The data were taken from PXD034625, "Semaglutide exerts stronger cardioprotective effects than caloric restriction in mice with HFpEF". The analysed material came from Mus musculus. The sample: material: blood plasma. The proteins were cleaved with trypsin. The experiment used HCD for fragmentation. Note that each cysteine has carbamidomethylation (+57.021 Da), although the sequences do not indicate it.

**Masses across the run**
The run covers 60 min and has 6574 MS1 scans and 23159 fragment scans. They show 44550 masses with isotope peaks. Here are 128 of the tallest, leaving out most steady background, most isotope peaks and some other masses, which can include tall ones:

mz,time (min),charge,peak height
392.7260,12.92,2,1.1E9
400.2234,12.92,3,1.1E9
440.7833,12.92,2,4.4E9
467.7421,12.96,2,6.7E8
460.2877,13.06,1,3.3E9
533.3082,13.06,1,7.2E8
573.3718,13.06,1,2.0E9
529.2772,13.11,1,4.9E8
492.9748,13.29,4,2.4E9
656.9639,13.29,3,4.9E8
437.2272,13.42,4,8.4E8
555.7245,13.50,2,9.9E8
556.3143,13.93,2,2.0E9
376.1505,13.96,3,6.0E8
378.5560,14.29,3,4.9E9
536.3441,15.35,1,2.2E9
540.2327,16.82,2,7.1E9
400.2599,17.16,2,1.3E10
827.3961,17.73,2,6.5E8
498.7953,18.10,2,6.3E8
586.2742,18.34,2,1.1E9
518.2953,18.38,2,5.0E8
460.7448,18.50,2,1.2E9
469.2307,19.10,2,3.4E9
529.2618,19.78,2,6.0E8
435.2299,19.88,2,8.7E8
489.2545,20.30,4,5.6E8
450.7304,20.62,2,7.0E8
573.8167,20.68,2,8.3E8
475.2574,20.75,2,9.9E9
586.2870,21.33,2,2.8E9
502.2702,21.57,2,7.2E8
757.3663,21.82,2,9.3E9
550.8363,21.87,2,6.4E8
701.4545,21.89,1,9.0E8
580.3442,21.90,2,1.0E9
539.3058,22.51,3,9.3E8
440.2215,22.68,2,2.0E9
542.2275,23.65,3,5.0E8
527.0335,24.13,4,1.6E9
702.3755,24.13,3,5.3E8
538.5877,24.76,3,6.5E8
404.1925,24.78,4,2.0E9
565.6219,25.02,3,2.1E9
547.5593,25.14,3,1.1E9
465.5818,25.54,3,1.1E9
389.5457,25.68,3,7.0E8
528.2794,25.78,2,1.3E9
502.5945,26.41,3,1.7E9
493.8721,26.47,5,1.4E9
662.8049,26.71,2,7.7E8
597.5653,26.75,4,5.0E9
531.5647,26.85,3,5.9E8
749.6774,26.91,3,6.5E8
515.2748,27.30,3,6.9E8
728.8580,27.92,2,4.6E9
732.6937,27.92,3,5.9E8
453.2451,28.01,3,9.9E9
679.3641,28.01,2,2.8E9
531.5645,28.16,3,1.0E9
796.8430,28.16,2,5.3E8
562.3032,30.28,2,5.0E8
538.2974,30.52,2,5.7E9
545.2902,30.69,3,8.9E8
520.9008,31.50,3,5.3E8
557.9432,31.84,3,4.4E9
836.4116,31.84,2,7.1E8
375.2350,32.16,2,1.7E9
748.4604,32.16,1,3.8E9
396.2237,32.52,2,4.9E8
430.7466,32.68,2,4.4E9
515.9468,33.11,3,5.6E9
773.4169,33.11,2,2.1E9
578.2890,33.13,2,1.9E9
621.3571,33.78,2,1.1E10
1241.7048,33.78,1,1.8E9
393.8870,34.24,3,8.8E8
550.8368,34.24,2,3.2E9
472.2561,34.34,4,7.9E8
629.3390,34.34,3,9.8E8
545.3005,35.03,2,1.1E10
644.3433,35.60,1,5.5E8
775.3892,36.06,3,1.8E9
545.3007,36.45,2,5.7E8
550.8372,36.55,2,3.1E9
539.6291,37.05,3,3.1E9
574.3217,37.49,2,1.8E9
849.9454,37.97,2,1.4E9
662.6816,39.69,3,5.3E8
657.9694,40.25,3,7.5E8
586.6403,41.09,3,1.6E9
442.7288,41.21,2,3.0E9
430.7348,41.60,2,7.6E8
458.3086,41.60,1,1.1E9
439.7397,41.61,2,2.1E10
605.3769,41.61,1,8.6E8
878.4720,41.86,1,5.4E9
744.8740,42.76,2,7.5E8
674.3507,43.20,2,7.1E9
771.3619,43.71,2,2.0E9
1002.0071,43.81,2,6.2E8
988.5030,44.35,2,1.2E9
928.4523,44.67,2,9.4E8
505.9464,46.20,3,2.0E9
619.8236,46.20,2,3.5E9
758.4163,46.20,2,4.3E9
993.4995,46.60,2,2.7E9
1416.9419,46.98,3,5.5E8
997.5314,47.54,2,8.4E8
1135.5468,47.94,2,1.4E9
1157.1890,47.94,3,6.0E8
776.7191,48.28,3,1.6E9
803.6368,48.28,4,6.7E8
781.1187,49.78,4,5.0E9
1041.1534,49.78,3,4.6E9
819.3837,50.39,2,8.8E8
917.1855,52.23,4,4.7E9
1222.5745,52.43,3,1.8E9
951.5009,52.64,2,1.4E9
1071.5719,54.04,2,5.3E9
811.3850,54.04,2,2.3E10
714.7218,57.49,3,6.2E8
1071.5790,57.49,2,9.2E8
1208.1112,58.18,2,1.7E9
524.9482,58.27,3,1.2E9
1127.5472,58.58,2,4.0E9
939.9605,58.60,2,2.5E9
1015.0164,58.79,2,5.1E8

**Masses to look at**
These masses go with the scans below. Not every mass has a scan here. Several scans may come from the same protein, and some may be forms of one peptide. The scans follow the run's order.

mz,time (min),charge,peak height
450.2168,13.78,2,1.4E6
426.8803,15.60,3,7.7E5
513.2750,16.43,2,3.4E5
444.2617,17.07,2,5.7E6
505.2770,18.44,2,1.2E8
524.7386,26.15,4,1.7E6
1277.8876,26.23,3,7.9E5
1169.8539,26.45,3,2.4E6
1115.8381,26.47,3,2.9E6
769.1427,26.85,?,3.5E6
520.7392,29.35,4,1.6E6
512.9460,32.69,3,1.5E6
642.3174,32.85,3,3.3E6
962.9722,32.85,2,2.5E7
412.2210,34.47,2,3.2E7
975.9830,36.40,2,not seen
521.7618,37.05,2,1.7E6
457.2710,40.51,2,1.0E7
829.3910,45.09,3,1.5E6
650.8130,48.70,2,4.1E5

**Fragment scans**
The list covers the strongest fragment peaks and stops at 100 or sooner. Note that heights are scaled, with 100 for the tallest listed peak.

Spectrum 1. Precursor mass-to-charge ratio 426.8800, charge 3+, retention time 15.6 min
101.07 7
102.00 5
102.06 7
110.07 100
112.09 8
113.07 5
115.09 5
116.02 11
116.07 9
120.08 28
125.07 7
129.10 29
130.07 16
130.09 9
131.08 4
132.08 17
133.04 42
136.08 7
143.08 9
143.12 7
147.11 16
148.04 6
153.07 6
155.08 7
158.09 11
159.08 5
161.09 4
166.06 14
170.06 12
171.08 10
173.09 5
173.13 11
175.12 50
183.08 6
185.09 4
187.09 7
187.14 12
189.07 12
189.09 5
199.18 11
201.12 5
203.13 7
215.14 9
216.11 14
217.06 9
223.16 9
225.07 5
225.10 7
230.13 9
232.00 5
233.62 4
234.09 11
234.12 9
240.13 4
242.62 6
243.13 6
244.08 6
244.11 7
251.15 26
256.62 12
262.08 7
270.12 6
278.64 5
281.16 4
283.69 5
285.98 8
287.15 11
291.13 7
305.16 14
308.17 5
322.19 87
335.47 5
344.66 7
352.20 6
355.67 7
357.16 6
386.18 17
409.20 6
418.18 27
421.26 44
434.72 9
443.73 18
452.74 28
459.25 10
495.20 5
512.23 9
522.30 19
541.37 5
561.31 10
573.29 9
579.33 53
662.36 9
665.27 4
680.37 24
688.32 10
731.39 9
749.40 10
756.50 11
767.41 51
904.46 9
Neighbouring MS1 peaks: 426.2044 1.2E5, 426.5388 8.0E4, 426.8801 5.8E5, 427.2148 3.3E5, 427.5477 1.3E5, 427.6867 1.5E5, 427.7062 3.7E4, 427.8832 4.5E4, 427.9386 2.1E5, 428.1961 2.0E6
Candidate sequences:
#1 CTLHSTGTVFR (confidence 99%)
Fragment annotation: 110.07: imm. H; 112.09: imm. R-NH3; 120.08: imm. F; 131.08: internal-TG-CO; 133.04: a1; 158.09: y1-NH3; 159.08: internal-TG; 161.09: internal-ST-CO; 171.08: internal-ST-H2O; 173.13: internal-TV-CO; 175.12: y1; 187.14: internal-TL-CO; 189.09: internal-ST; 201.12: internal-TV; 215.14: internal-TL; 223.16: internal-LH-CO; 225.10: internal-HS; 234.09: a2; 244.08: b2-H2O; 251.15: internal-LH; 256.62: b4 2+; 262.08: b2; 281.16: y5-H2O 2+; 291.13: b5-H2O 2+; 305.16: y2-NH3; 322.19: y2; 352.20: internal-TLH; 357.16: b3-H2O; 421.26: y3; 443.73: y8-H2O 2+; 452.74: y8 2+; 512.23: b4; 522.30: y4; 561.31: y5-H2O; 579.33: y5; 662.36: y6-H2O; 680.37: y6; 749.40: y7-H2O; 767.41: y7; 904.46: y8

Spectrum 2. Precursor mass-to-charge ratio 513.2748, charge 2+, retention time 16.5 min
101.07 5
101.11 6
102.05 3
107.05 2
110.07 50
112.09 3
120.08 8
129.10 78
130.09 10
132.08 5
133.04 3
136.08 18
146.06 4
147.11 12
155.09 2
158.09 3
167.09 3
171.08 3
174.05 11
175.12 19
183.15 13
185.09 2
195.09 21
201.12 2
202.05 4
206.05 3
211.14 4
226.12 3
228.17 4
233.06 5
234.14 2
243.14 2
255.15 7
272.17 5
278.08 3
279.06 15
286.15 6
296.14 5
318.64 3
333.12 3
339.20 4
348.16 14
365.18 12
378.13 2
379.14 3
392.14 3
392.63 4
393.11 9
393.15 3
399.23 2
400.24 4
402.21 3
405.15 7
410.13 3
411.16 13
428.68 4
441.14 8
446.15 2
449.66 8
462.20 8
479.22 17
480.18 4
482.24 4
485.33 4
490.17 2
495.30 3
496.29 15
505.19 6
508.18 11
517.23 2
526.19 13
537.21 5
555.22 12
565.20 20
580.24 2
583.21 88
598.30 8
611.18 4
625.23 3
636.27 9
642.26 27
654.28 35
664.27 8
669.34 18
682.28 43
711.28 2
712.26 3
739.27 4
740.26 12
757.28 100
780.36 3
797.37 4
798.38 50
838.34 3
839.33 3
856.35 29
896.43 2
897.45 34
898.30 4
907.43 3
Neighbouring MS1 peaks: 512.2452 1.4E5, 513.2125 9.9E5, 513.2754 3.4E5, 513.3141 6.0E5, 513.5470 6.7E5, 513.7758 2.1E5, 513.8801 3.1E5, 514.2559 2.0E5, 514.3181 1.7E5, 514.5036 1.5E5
Candidate sequences: no peptide assigned

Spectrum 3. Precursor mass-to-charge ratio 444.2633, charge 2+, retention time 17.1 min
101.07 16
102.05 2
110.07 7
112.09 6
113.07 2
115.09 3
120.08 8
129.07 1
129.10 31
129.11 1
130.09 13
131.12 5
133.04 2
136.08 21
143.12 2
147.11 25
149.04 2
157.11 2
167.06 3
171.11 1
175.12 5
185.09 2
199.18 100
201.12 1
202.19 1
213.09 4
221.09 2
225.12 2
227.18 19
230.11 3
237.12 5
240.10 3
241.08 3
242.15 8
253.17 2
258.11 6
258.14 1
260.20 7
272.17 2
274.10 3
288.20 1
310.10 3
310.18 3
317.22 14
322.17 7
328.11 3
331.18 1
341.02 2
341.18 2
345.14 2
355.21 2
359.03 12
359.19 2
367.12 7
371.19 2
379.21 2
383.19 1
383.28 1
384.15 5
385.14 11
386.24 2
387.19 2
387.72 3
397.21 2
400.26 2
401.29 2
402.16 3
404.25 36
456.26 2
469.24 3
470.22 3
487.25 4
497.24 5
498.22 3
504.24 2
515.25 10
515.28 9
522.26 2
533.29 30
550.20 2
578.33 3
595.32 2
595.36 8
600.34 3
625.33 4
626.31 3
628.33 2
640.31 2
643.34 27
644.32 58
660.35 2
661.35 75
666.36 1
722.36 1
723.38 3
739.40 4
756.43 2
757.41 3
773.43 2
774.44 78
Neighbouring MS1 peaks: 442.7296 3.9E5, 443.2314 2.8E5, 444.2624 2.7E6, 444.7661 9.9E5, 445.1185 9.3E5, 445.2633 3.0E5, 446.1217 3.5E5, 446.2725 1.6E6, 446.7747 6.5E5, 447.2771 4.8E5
Candidate sequences:
#1 ILQESGLK (confidence 95%)
Fragment annotation: 101.07: imm. Q; 102.05: imm. E; 129.10: y1-H2O; 130.09: y1-NH3; 143.12: internal-GL-CO; 147.11: y1; 171.11: internal-GL; 199.18: a2; 227.18: b2; 230.11: internal-QE-CO; 240.10: internal-QE-H2O; 242.15: internal-LQ; 258.11: internal-QE; 258.14: y5-H2O 2+; 260.20: y2; 274.10: internal-ESG; 317.22: y3; 322.17: y6-H2O 2+; 331.18: y6 2+; 345.14: internal-QES; 371.19: internal-LQE; 379.21: y7-NH3 2+; 386.24: y4-H2O; 387.19: internal-ESGL; 387.72: y7 2+; 402.16: internal-QESG; 404.25: y4; 515.28: y5-H2O; 533.29: y5; 600.34: a6; 628.33: b6; 643.34: y6-H2O; 644.32: y6-NH3; 661.35: y6; 756.43: y7-H2O; 757.41: y7-NH3; 774.44: y7

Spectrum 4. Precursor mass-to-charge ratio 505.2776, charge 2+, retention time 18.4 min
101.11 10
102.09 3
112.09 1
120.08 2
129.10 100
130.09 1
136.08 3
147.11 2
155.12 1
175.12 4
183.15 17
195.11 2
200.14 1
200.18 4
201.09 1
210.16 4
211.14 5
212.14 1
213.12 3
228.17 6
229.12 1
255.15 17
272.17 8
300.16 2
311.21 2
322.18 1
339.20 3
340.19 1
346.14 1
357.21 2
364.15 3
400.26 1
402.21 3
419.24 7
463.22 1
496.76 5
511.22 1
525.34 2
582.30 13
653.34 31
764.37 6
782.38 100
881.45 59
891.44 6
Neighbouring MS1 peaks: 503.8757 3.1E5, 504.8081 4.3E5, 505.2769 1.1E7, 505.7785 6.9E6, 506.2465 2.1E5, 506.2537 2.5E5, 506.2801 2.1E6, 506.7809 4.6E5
Candidate sequences:
#1 KVEAYFPR (confidence 99%)
Fragment annotation: 101.11: a1; 112.09: imm. R-NH3; 120.08: imm. F; 136.08: imm. Y; 175.12: y1; 200.18: a2; 201.09: internal-EA; 210.16: b2-H2O; 211.14: b2-NH3; 228.17: b2; 229.12: internal-VE; 255.15: y2-NH3; 272.17: y2; 300.16: internal-VEA; 339.20: b3-H2O; 340.19: b3-NH3; 346.14: internal-EAY-H2O; 357.21: b3; 364.15: internal-EAY; 402.21: y3-NH3; 419.24: y3; 463.22: internal-VEAY; 496.76: parent-NH3 2+; 511.22: internal-EAYF; 582.30: y4; 653.34: y5; 764.37: y6-H2O; 782.38: y6; 881.45: y7

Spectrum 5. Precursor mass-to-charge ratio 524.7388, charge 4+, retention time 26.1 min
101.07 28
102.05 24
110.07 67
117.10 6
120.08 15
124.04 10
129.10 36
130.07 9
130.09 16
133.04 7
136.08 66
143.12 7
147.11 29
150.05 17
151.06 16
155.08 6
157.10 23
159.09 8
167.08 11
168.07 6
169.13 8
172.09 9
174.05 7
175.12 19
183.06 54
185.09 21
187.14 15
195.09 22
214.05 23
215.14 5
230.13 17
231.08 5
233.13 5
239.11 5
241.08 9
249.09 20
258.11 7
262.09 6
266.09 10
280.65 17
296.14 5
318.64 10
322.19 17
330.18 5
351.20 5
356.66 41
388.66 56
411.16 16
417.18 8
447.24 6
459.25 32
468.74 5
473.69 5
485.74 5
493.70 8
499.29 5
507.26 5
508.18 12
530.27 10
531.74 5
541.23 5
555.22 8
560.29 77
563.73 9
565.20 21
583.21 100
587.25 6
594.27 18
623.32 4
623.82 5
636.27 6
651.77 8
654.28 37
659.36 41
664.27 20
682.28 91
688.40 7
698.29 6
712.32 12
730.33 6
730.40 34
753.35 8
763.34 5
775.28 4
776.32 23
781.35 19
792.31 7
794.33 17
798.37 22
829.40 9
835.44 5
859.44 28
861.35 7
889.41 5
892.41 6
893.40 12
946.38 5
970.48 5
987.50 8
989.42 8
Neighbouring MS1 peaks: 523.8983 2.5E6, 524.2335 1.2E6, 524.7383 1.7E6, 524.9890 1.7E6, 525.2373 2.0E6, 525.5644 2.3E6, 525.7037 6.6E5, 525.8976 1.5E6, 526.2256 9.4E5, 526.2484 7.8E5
Candidate sequences:
#1 TM[Oxidation]LTAHDCYQEAVTHFR (confidence 99%)
Fragment annotation: 101.07: imm. Q; 102.05: imm. E; 110.07: imm. H; 120.08: imm. F; 133.04: imm. C(cam); 136.08: imm. Y; 175.12: y1; 185.09: b2-CH4SO; 230.13: y3 2+; 231.08: b2-H2O; 249.09: b2; 280.65: y4 2+; 322.19: y2; 330.18: y5 2+; 459.25: y3; 473.69: b8 2+; 485.74: y8-NH3 2+; 555.22: b9 2+; 560.29: y4; 659.36: y5; 730.40: y6; 859.44: y7; 946.38: b8; 970.48: y8-NH3; 987.50: y8

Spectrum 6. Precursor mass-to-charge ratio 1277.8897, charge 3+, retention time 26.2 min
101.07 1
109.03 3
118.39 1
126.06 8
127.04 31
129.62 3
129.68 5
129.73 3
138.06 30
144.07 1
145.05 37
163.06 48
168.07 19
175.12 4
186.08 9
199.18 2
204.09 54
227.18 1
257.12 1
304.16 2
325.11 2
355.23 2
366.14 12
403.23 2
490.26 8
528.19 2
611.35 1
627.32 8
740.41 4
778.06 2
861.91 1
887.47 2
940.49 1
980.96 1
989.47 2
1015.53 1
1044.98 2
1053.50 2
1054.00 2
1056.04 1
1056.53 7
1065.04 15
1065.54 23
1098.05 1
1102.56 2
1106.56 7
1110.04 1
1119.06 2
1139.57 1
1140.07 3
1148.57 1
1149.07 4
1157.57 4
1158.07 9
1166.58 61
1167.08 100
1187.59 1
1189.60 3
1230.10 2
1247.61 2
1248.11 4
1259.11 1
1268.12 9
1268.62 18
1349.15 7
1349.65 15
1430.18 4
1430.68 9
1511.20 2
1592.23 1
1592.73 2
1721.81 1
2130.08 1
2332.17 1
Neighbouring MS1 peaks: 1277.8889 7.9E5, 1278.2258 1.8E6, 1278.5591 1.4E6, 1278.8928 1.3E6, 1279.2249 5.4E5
Candidate sequences:
#1 LLQQQSN[Glycan:HexNAc2Hex8]QSSQFLHSVER (confidence 90%)
Fragment annotation: 101.07: imm. Q; 138.06: oxonium HexNAc fragment; 144.07: oxonium HexNAc fragment; 168.07: oxonium HexNAc-2H2O; 175.12: y1; 186.08: oxonium HexNAc-H2O; 199.18: a2; 204.09: oxonium HexNAc; 227.18: b2; 257.12: internal-QQ; 304.16: y2; 355.23: b3; 366.14: oxonium HexHexNAc; 403.23: y3; 490.26: y4; 528.19: oxonium Hex2HexNAc; 611.35: b5; 627.32: y5; 740.41: y6; 778.06: Y1 3+; 887.47: y7; 940.49: b8; 1015.53: y8; 1065.04: Y0 2+; 1065.54: Y0 2+ isotope; 1102.56: y9; 1166.58: Y1 2+; 1167.08: Y1 2+ isotope; 1189.60: y10; 1268.12: Y2 2+; 1268.62: Y2 2+ isotope; 1349.15: Y3 2+; 1349.65: Y3 2+ isotope; 1430.18: Y4 2+; 1430.68: Y4 2+ isotope; 1511.20: Y5 2+; 2332.17: Y1

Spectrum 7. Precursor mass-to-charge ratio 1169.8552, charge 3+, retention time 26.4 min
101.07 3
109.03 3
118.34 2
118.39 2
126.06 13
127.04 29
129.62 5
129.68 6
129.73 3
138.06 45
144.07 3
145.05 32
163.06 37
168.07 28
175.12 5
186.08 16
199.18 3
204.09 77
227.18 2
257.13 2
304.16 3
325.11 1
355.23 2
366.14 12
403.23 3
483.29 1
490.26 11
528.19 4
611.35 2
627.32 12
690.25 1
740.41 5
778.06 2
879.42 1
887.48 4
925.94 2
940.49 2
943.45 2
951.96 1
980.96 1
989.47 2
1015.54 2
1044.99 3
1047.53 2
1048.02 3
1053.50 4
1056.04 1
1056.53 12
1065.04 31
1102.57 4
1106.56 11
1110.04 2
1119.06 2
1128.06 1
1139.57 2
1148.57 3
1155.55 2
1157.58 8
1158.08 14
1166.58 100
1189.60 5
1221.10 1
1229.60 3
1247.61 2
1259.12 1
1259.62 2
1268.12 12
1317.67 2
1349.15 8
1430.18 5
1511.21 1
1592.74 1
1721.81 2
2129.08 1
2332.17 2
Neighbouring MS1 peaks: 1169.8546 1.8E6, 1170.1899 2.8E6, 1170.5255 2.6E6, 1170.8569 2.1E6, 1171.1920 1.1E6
Candidate sequences:
#1 LLQQQSN[Glycan:HexNAc2Hex6]QSSQFLHSVER (confidence 90%)
Fragment annotation: 101.07: imm. Q; 138.06: oxonium HexNAc fragment; 144.07: oxonium HexNAc fragment; 168.07: oxonium HexNAc-2H2O; 175.12: y1; 186.08: oxonium HexNAc-H2O; 199.18: a2; 204.09: oxonium HexNAc; 227.18: b2; 257.13: internal-QQ; 304.16: y2; 355.23: b3; 366.14: oxonium HexHexNAc; 403.23: y3; 483.29: b4; 490.26: y4; 528.19: oxonium Hex2HexNAc; 611.35: b5; 627.32: y5; 740.41: y6; 778.06: Y1 3+; 879.42: y15-NH3 2+; 887.48: y7; 940.49: b8; 943.45: y16-NH3 2+; 951.96: y16 2+; 1015.54: y8; 1065.04: Y0 2+; 1102.57: y9; 1166.58: Y1 2+; 1189.60: y10; 1268.12: Y2 2+; 1317.67: y11; 1349.15: Y3 2+; 1430.18: Y4 2+; 1511.21: Y5 2+; 2129.08: Y0; 2332.17: Y1

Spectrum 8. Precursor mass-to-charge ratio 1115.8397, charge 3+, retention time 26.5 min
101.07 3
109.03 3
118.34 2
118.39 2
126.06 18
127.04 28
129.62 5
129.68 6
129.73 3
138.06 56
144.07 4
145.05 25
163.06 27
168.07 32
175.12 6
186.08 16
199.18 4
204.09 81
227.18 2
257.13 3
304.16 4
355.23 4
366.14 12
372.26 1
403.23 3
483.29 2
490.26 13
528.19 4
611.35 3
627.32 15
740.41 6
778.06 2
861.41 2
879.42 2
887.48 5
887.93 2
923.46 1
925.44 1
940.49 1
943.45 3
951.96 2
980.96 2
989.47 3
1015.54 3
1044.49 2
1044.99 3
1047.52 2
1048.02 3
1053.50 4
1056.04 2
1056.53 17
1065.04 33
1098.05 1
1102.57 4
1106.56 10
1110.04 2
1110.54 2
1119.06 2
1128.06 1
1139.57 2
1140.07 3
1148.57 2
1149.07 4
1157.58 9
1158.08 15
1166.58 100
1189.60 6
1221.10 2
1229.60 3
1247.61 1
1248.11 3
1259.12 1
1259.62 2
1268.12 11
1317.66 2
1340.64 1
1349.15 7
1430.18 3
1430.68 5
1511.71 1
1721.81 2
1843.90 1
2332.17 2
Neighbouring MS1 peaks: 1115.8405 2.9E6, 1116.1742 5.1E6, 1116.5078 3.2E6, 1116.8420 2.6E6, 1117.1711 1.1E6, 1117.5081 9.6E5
Candidate sequences:
#1 LLQQQSN[Glycan:HexNAc2Hex5]QSSQFLHSVER (confidence 90%)
Fragment annotation: 101.07: imm. Q; 138.06: oxonium HexNAc fragment; 144.07: oxonium HexNAc fragment; 168.07: oxonium HexNAc-2H2O; 175.12: y1; 186.08: oxonium HexNAc-H2O; 199.18: a2; 204.09: oxonium HexNAc; 227.18: b2; 257.13: internal-QQ; 304.16: y2; 355.23: b3; 366.14: oxonium HexHexNAc; 403.23: y3; 483.29: b4; 490.26: y4; 528.19: oxonium Hex2HexNAc; 611.35: b5; 627.32: y5; 740.41: y6; 778.06: Y1 3+; 879.42: y15-NH3 2+; 887.48: y7; 887.93: y15 2+; 923.46: b8-NH3; 940.49: b8; 943.45: y16-NH3 2+; 951.96: y16 2+; 1015.54: y8; 1065.04: Y0 2+; 1102.57: y9; 1166.58: Y1 2+; 1189.60: y10; 1268.12: Y2 2+; 1317.66: y11; 1349.15: Y3 2+; 1430.18: Y4 2+; 1430.68: Y4 2+ isotope; 2332.17: Y1

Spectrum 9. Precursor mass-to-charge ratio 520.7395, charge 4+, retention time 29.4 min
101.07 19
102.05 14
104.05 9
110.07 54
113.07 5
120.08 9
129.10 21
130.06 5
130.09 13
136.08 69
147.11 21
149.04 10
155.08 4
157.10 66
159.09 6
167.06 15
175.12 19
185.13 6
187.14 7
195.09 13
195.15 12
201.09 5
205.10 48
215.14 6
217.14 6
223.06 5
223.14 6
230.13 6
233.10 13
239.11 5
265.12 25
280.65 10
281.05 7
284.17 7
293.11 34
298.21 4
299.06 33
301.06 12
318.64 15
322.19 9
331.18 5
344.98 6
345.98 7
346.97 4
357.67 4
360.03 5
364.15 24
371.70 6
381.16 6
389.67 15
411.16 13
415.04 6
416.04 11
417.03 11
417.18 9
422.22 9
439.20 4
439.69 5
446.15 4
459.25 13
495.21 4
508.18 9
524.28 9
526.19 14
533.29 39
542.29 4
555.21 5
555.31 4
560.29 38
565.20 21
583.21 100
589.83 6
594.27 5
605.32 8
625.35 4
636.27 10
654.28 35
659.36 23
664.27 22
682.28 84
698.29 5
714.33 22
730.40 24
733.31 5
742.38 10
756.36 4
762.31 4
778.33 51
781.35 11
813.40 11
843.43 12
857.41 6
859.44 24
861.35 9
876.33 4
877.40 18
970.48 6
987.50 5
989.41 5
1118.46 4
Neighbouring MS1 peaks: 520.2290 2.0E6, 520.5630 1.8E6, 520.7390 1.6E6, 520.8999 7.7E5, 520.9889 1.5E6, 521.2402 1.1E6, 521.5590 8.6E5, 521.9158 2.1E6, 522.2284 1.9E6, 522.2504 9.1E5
Compared with scan 5, this peptide measures about 16.00 Da lighter. The peaks in common include scan 5's y3, y3 2+, y4, y4 2+, y5, y6, y7 and y8. Shifted by that mass: scan 5's b2 to 233.10.
Candidate sequences:
#1 TMLTAHDCYQEAVTHFR (confidence 99%)
Fragment annotation: 101.07: imm. Q; 102.05: imm. E; 104.05: imm. M; 110.07: imm. H; 120.08: imm. F; 136.08: imm. Y; 175.12: y1; 205.10: a2; 230.13: y3 2+; 233.10: b2; 280.65: y4 2+; 322.19: y2; 459.25: y3; 560.29: y4; 659.36: y5; 730.40: y6; 859.44: y7; 987.50: y8

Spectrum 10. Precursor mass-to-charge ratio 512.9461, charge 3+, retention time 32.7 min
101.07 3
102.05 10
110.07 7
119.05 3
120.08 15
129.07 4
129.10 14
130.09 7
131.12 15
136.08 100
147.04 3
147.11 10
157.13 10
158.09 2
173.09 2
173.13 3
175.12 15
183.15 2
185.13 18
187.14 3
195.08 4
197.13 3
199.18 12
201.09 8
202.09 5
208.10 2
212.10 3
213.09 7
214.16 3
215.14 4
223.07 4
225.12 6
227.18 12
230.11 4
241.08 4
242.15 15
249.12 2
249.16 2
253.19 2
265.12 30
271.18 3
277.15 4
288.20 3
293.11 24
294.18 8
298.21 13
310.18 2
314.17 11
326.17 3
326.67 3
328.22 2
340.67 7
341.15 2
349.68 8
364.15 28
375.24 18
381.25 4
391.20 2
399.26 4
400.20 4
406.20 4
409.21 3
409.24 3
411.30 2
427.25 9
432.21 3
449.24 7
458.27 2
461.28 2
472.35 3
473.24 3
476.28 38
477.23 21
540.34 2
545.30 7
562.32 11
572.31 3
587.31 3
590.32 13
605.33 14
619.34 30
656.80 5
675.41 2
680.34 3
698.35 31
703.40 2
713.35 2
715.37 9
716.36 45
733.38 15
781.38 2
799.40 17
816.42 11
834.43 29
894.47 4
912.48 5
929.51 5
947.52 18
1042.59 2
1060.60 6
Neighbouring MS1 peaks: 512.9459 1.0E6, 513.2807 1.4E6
Candidate sequences:
#1 YEALLLTQETSIR (confidence 75%)
Fragment annotation: 101.07: imm. Q; 102.05: imm. E; 136.08: imm. Y; 157.13: internal-AL-CO; 158.09: y1-NH3; 173.09: internal-EA-CO; 175.12: y1; 185.13: internal-AL; 187.14: internal-LT-CO; 197.13: internal-LT-H2O; 199.18: internal-LL-CO; 201.09: internal-EA; 212.10: internal-TQ-H2O; 215.14: internal-LT; 227.18: internal-LL; 230.11: internal-TQ; 265.12: a2; 271.18: y2-NH3; 288.20: y2; 293.11: b2; 298.21: internal-ALL; 314.17: internal-EAL; 328.22: internal-LLT; 364.15: b3; 375.24: y3; 409.21: y7-NH3 2+; 411.30: internal-ALLL; 427.25: internal-EALL; 449.24: a4; 458.27: y4-H2O; 476.28: y4; 477.23: b4; 562.32: a5; 572.31: b5-H2O; 587.31: y5-H2O; 590.32: b5; 605.33: y5; 675.41: a6; 703.40: b6; 715.37: y6-H2O; 716.36: y6-NH3; 733.38: y6; 816.42: y7-H2O; 834.43: y7; 929.51: y8-H2O; 947.52: y8; 1042.59: y9-H2O; 1060.60: y9

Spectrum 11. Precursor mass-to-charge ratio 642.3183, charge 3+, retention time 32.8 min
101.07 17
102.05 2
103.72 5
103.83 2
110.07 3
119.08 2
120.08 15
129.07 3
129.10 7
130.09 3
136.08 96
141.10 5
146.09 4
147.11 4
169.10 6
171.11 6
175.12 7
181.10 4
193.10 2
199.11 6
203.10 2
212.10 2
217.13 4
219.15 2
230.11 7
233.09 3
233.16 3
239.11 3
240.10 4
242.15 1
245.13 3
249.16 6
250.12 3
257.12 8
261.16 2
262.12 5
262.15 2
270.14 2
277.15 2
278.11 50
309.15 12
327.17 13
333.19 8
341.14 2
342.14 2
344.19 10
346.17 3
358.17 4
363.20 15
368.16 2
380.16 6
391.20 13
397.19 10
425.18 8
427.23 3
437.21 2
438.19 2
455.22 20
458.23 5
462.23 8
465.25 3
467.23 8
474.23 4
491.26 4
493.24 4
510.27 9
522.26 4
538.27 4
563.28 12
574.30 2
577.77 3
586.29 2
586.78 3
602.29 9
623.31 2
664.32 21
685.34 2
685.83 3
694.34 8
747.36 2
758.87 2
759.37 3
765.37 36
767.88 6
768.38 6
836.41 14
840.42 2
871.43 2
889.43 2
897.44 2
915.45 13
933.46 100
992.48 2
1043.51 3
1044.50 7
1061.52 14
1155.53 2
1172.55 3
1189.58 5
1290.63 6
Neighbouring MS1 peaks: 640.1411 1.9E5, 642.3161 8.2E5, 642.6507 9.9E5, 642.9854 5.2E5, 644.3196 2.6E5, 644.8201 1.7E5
Candidate sequences:
#1 GGYIFPTQQPATTTEASR (confidence 99%)
Fragment annotation: 101.07: imm. Q; 102.05: imm. E; 120.08: imm. F; 136.08: imm. Y; 141.10: internal-PA-CO; 169.10: internal-PA; 171.11: internal-PT-CO; 175.12: y1; 181.10: internal-PT-H2O; 199.11: internal-PT; 203.10: internal-TT; 212.10: internal-TQ-H2O; 217.13: internal-FP-CO; 230.11: internal-TQ; 233.16: internal-IF-CO; 245.13: internal-FP; 249.16: internal-YI-CO; 250.12: a3; 257.12: internal-QQ; 261.16: internal-IF; 262.15: y2; 270.14: internal-PAT; 277.15: internal-YI; 278.11: b3; 309.15: internal-PTQ-H2O; 327.17: internal-PTQ; 333.19: y3; 346.17: internal-FPT; 358.17: internal-TQQ; 363.20: a4; 391.20: b4; 455.22: internal-PTQQ; 458.23: y9-H2O 2+; 462.23: y4; 467.23: y9 2+; 474.23: internal-FPTQ; 510.27: a5; 522.26: y10-H2O 2+; 538.27: b5; 563.28: y5; 586.29: y11-H2O 2+; 586.78: y11-NH3 2+; 623.31: internal-PTQQPA; 664.32: y6; 685.34: y13-H2O 2+; 685.83: y13-NH3 2+; 694.34: y13 2+; 747.36: y7-H2O; 758.87: y14-H2O 2+; 759.37: y14-NH3 2+; 765.37: y7; 767.88: y14 2+; 768.38: y14 2+ isotope; 836.41: y8; 897.44: y16-NH3 2+; 915.45: y9-H2O; 933.46: y9; 992.48: b9; 1043.51: y10-H2O; 1044.50: y10-NH3; 1061.52: y10; 1172.55: y11-NH3; 1189.58: y11; 1290.63: y12

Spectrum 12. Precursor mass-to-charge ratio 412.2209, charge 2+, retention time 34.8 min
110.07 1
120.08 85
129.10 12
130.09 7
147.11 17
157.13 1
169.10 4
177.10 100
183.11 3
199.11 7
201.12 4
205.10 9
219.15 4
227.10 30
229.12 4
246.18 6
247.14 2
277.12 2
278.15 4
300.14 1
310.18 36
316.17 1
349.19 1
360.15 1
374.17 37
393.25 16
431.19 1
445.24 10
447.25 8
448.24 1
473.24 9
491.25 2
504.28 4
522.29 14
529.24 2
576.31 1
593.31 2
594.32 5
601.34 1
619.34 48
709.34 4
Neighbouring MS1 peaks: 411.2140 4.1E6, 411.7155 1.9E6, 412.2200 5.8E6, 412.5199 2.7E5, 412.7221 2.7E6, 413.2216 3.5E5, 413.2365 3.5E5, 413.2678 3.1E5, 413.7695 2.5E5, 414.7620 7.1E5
Candidate sequences:
#1 GFPEFVK (confidence 98%)
Fragment annotation: 120.08: imm. F; 129.10: y1-H2O; 130.09: y1-NH3; 147.11: y1; 177.10: a2; 199.11: internal-PE-CO; 205.10: b2; 219.15: internal-FV-CO; 227.10: internal-PE; 246.18: y2; 247.14: internal-FV; 277.12: internal-EF; 310.18: y5 2+; 374.17: internal-FPE; 393.25: y3; 431.19: b4; 473.24: internal-PEFV; 504.28: y4-H2O; 522.29: y4; 601.34: y5-H2O; 619.34: y5

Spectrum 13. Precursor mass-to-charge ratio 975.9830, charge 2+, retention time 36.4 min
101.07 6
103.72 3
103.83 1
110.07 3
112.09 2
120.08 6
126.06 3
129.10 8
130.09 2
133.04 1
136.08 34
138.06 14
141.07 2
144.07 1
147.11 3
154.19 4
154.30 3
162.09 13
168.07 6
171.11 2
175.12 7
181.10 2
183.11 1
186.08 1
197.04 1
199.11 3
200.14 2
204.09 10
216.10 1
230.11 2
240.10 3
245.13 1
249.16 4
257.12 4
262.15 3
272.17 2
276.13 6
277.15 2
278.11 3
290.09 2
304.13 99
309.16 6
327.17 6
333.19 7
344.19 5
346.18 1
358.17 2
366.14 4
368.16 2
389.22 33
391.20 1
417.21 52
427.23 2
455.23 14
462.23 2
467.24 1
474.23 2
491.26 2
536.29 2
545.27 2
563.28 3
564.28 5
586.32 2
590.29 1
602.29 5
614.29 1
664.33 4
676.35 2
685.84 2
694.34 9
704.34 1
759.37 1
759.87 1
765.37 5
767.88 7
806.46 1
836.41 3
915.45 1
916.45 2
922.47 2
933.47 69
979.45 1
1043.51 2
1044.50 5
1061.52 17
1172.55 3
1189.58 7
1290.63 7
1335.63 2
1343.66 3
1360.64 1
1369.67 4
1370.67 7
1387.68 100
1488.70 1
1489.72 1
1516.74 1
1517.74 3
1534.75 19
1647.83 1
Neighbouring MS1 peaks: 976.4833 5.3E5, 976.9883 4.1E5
Relative to scan 11, the neutral mass is about 26.02 Da heavier. Recurring here: that scan's y8, y9, y9 2+, y10, y11, y12, y13 2+ and y14 2+. Moved by the same mass: that scan's b3 to 304.13, b4 to 417.21, b5 to 564.28.
Candidate sequences:
#1 [Delta:H(2)C(2)]-GGYIFPTQQPATTTEASR (confidence 90%)
Fragment annotation: 101.07: imm. Q; 112.09: imm. R-NH3; 120.08: imm. F; 136.08: imm. Y; 141.07: b2; 171.11: internal-PT-CO; 175.12: y1; 181.10: internal-PT-H2O; 199.11: internal-PT; 230.11: internal-TQ; 245.13: internal-FP; 249.16: internal-YI-CO; 257.12: internal-QQ; 262.15: y2; 276.13: a3; 277.15: internal-YI; 304.13: b3; 309.16: internal-PTQ-H2O; 327.17: internal-PTQ; 333.19: y3; 346.18: internal-FPT; 358.17: internal-TQQ; 389.22: a4; 417.21: b4; 455.23: internal-PTQQ; 462.23: y4; 467.24: y9 2+; 474.23: internal-FPTQ; 536.29: a5; 545.27: y5-H2O; 563.28: y5; 564.28: b5; 664.33: y6; 685.84: y13-NH3 2+; 694.34: y13 2+; 759.37: y14-NH3 2+; 759.87: y14-NH3 2+ isotope; 765.37: y7; 767.88: y14 2+; 836.41: y8; 915.45: y9-H2O; 916.45: y9-NH3; 933.47: y9; 1043.51: y10-H2O; 1044.50: y10-NH3; 1061.52: y10; 1172.55: y11-NH3; 1189.58: y11; 1290.63: y12; 1369.67: y13-H2O; 1370.67: b13-H2O; 1387.68: y13; 1516.74: y14-H2O; 1534.75: y14; 1647.83: y15

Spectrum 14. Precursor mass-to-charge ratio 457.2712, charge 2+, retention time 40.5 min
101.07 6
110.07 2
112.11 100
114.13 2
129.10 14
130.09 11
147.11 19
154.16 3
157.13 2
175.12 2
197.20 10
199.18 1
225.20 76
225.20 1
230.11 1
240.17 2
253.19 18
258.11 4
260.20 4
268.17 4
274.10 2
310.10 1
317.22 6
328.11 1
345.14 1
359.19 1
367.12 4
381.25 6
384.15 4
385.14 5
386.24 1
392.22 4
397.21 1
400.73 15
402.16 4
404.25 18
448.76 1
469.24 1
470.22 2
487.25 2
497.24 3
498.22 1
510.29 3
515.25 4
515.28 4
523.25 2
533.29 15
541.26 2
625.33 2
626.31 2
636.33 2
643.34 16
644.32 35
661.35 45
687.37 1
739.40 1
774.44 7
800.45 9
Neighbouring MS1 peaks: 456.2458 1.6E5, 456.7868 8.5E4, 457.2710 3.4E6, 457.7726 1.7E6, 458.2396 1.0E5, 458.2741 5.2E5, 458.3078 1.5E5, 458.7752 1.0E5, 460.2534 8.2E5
Candidate sequences:
#1 [Delta:H(2)C(2)]-ILQESGLK (confidence 40%)
#2 [Delta:H(2)C(2)]-LIQESGLK (confidence 40%)
Fragment annotation for the first candidate: 101.07: imm. Q; 112.11: a1; 129.10: y1-H2O; 130.09: y1-NH3; 147.11: y1; 225.20: a2; 230.11: internal-QE-CO; 253.19: b2; 258.11: internal-QE; 260.20: y2; 274.10: internal-ESG; 317.22: y3; 345.14: internal-QES; 381.25: b3; 386.24: y4-H2O; 402.16: internal-QESG; 404.25: y4; 448.76: parent-NH3 2+; 510.29: b4; 515.28: y5-H2O; 533.29: y5; 636.33: b6-H2O; 643.34: y6-H2O; 644.32: y6-NH3; 661.35: y6; 774.44: y7

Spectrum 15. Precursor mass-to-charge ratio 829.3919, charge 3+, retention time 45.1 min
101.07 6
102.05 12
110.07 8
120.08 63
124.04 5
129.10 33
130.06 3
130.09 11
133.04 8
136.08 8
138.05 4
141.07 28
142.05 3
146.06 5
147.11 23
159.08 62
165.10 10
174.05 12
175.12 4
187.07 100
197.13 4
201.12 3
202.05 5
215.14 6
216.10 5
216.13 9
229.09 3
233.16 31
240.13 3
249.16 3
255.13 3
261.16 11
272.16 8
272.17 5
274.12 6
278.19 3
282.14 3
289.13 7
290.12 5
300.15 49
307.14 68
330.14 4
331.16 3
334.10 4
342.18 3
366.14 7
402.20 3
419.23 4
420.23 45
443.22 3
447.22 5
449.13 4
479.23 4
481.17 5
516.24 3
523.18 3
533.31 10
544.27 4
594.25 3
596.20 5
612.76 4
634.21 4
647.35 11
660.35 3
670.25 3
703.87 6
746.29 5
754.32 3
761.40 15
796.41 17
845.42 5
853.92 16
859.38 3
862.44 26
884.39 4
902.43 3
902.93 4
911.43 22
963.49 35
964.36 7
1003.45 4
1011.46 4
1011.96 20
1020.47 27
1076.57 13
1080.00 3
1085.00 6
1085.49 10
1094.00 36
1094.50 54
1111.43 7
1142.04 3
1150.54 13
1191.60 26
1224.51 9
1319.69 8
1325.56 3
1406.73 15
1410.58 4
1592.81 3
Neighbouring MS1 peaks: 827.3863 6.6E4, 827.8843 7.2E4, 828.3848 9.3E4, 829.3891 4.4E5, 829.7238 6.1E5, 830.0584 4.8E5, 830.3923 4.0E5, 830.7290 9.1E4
Candidate sequences:
#1 GELFW[Dioxidation]DDGQSKDLTTNNILCK (confidence 90%)
Fragment annotation: 101.07: imm. Q; 102.05: imm. E; 120.08: imm. F; 129.10: y1-H2O; 130.09: y1-NH3; 133.04: imm. C(cam); 147.11: y1; 159.08: a2; 187.07: b2; 197.13: internal-LT-H2O; 215.14: internal-LT; 216.10: internal-QS; 216.13: internal-SK; 229.09: internal-NN; 233.16: internal-LF-CO; 261.16: internal-LF; 272.16: a3; 274.12: internal-LC; 282.14: b3-H2O; 289.13: y2-H2O; 290.12: y2-NH3; 300.15: b3; 307.14: y2; 330.14: internal-TNN; 331.16: internal-SKD; 334.10: internal-W[Dioxidation]D; 342.18: internal-NNI; 366.14: internal-FW[Dioxidation]; 419.23: a4; 420.23: y3; 443.22: internal-TNNI; 447.22: b4; 449.13: internal-W[Dioxidation]DD; 479.23: internal-LFW[Dioxidation]; 481.17: internal-FW[Dioxidation]D; 533.31: y4; 594.25: internal-LFW[Dioxidation]D; 596.20: internal-FW[Dioxidation]DD; 647.35: y5; 660.35: y11 2+; 703.87: y12 2+; 761.40: y6; 796.41: y14 2+; 845.42: y7-NH3; 853.92: y15 2+; 862.44: y7; 902.43: y16-H2O 2+; 902.93: y16-NH3 2+; 911.43: y16 2+; 963.49: y8; 1011.46: y17-H2O 2+; 1011.96: y17-NH3 2+; 1020.47: y17 2+; 1076.57: y9; 1085.00: y18-H2O 2+; 1085.49: y18-NH3 2+; 1094.00: y18 2+; 1094.50: y18 2+ isotope; 1142.04: y19-NH3 2+; 1150.54: y19 2+; 1191.60: y10; 1319.69: y11; 1406.73: y12; 1410.58: b12

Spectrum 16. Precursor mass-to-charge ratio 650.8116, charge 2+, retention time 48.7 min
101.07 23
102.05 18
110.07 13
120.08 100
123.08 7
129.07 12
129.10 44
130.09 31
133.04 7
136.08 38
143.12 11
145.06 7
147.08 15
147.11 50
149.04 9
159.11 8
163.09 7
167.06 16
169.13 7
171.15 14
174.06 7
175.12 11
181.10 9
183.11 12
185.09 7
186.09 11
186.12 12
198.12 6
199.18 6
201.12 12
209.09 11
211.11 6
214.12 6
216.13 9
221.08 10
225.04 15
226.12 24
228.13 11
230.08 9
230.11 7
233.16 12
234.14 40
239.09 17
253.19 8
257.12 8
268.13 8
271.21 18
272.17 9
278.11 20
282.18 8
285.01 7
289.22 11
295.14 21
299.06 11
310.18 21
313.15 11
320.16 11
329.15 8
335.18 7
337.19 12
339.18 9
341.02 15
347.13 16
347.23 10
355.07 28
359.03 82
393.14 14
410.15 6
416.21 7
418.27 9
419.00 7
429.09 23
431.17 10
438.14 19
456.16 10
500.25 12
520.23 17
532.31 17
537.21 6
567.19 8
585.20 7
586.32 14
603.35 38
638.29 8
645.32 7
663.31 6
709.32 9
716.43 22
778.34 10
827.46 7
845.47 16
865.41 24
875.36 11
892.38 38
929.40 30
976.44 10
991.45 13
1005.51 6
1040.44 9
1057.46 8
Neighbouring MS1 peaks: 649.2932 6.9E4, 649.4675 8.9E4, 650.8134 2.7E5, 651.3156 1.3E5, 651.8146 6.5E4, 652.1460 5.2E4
Candidate sequences: no reliable match

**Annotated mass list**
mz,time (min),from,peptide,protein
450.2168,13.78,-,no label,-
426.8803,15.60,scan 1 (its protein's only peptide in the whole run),CTLHSTGTVFR,Pkhd1l1 (rests on one peptide)
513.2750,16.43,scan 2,no label,-
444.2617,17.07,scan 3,ILQESGLK,Blvrb
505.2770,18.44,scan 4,KVEAYFPR,Mgam
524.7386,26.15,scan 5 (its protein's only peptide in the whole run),TM[Oxidation]LTAHDCYQEAVTHFR,Lgmn (rests on one peptide)
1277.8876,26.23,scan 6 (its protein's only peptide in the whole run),LLQQQSN[Glycan:HexNAc2Hex8]QSSQFLHSVER,Adgrf5 (rests on one peptide)
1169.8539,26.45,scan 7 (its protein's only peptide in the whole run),LLQQQSN[Glycan:HexNAc2Hex6]QSSQFLHSVER,Adgrf5 (rests on one peptide)
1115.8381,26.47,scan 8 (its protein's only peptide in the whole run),LLQQQSN[Glycan:HexNAc2Hex5]QSSQFLHSVER,Adgrf5 (rests on one peptide)
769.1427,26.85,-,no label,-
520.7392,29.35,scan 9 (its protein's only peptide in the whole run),TMLTAHDCYQEAVTHFR,Lgmn (rests on one peptide)
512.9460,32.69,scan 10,YEALLLTQETSIR (uncertain),-
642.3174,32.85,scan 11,GGYIFPTQQPATTTEASR,Mgam
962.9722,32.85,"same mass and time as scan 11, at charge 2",GGYIFPTQQPATTTEASR,Mgam
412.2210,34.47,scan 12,GFPEFVK,Mgam
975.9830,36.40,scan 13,[Delta:H(2)C(2)]-GGYIFPTQQPATTTEASR,Mgam
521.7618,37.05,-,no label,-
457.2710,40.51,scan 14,[Delta:H(2)C(2)]-ILQESGLK (only a guess),"Blvrb, if the peptide is right"
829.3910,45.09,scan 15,GELFW[Dioxidation]DDGQSKDLTTNNILCK,Mgam
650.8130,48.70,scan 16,no label,-

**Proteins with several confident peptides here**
- Scans 4, 11, 12, 13 and 15: 4 peptides of Sucrase-isomaltase, intestinal (Mgam, A0A571BF69). These scans cover residues 406-412, 791-808, 2617-2637 and 3435-3442 of its 3616 residues.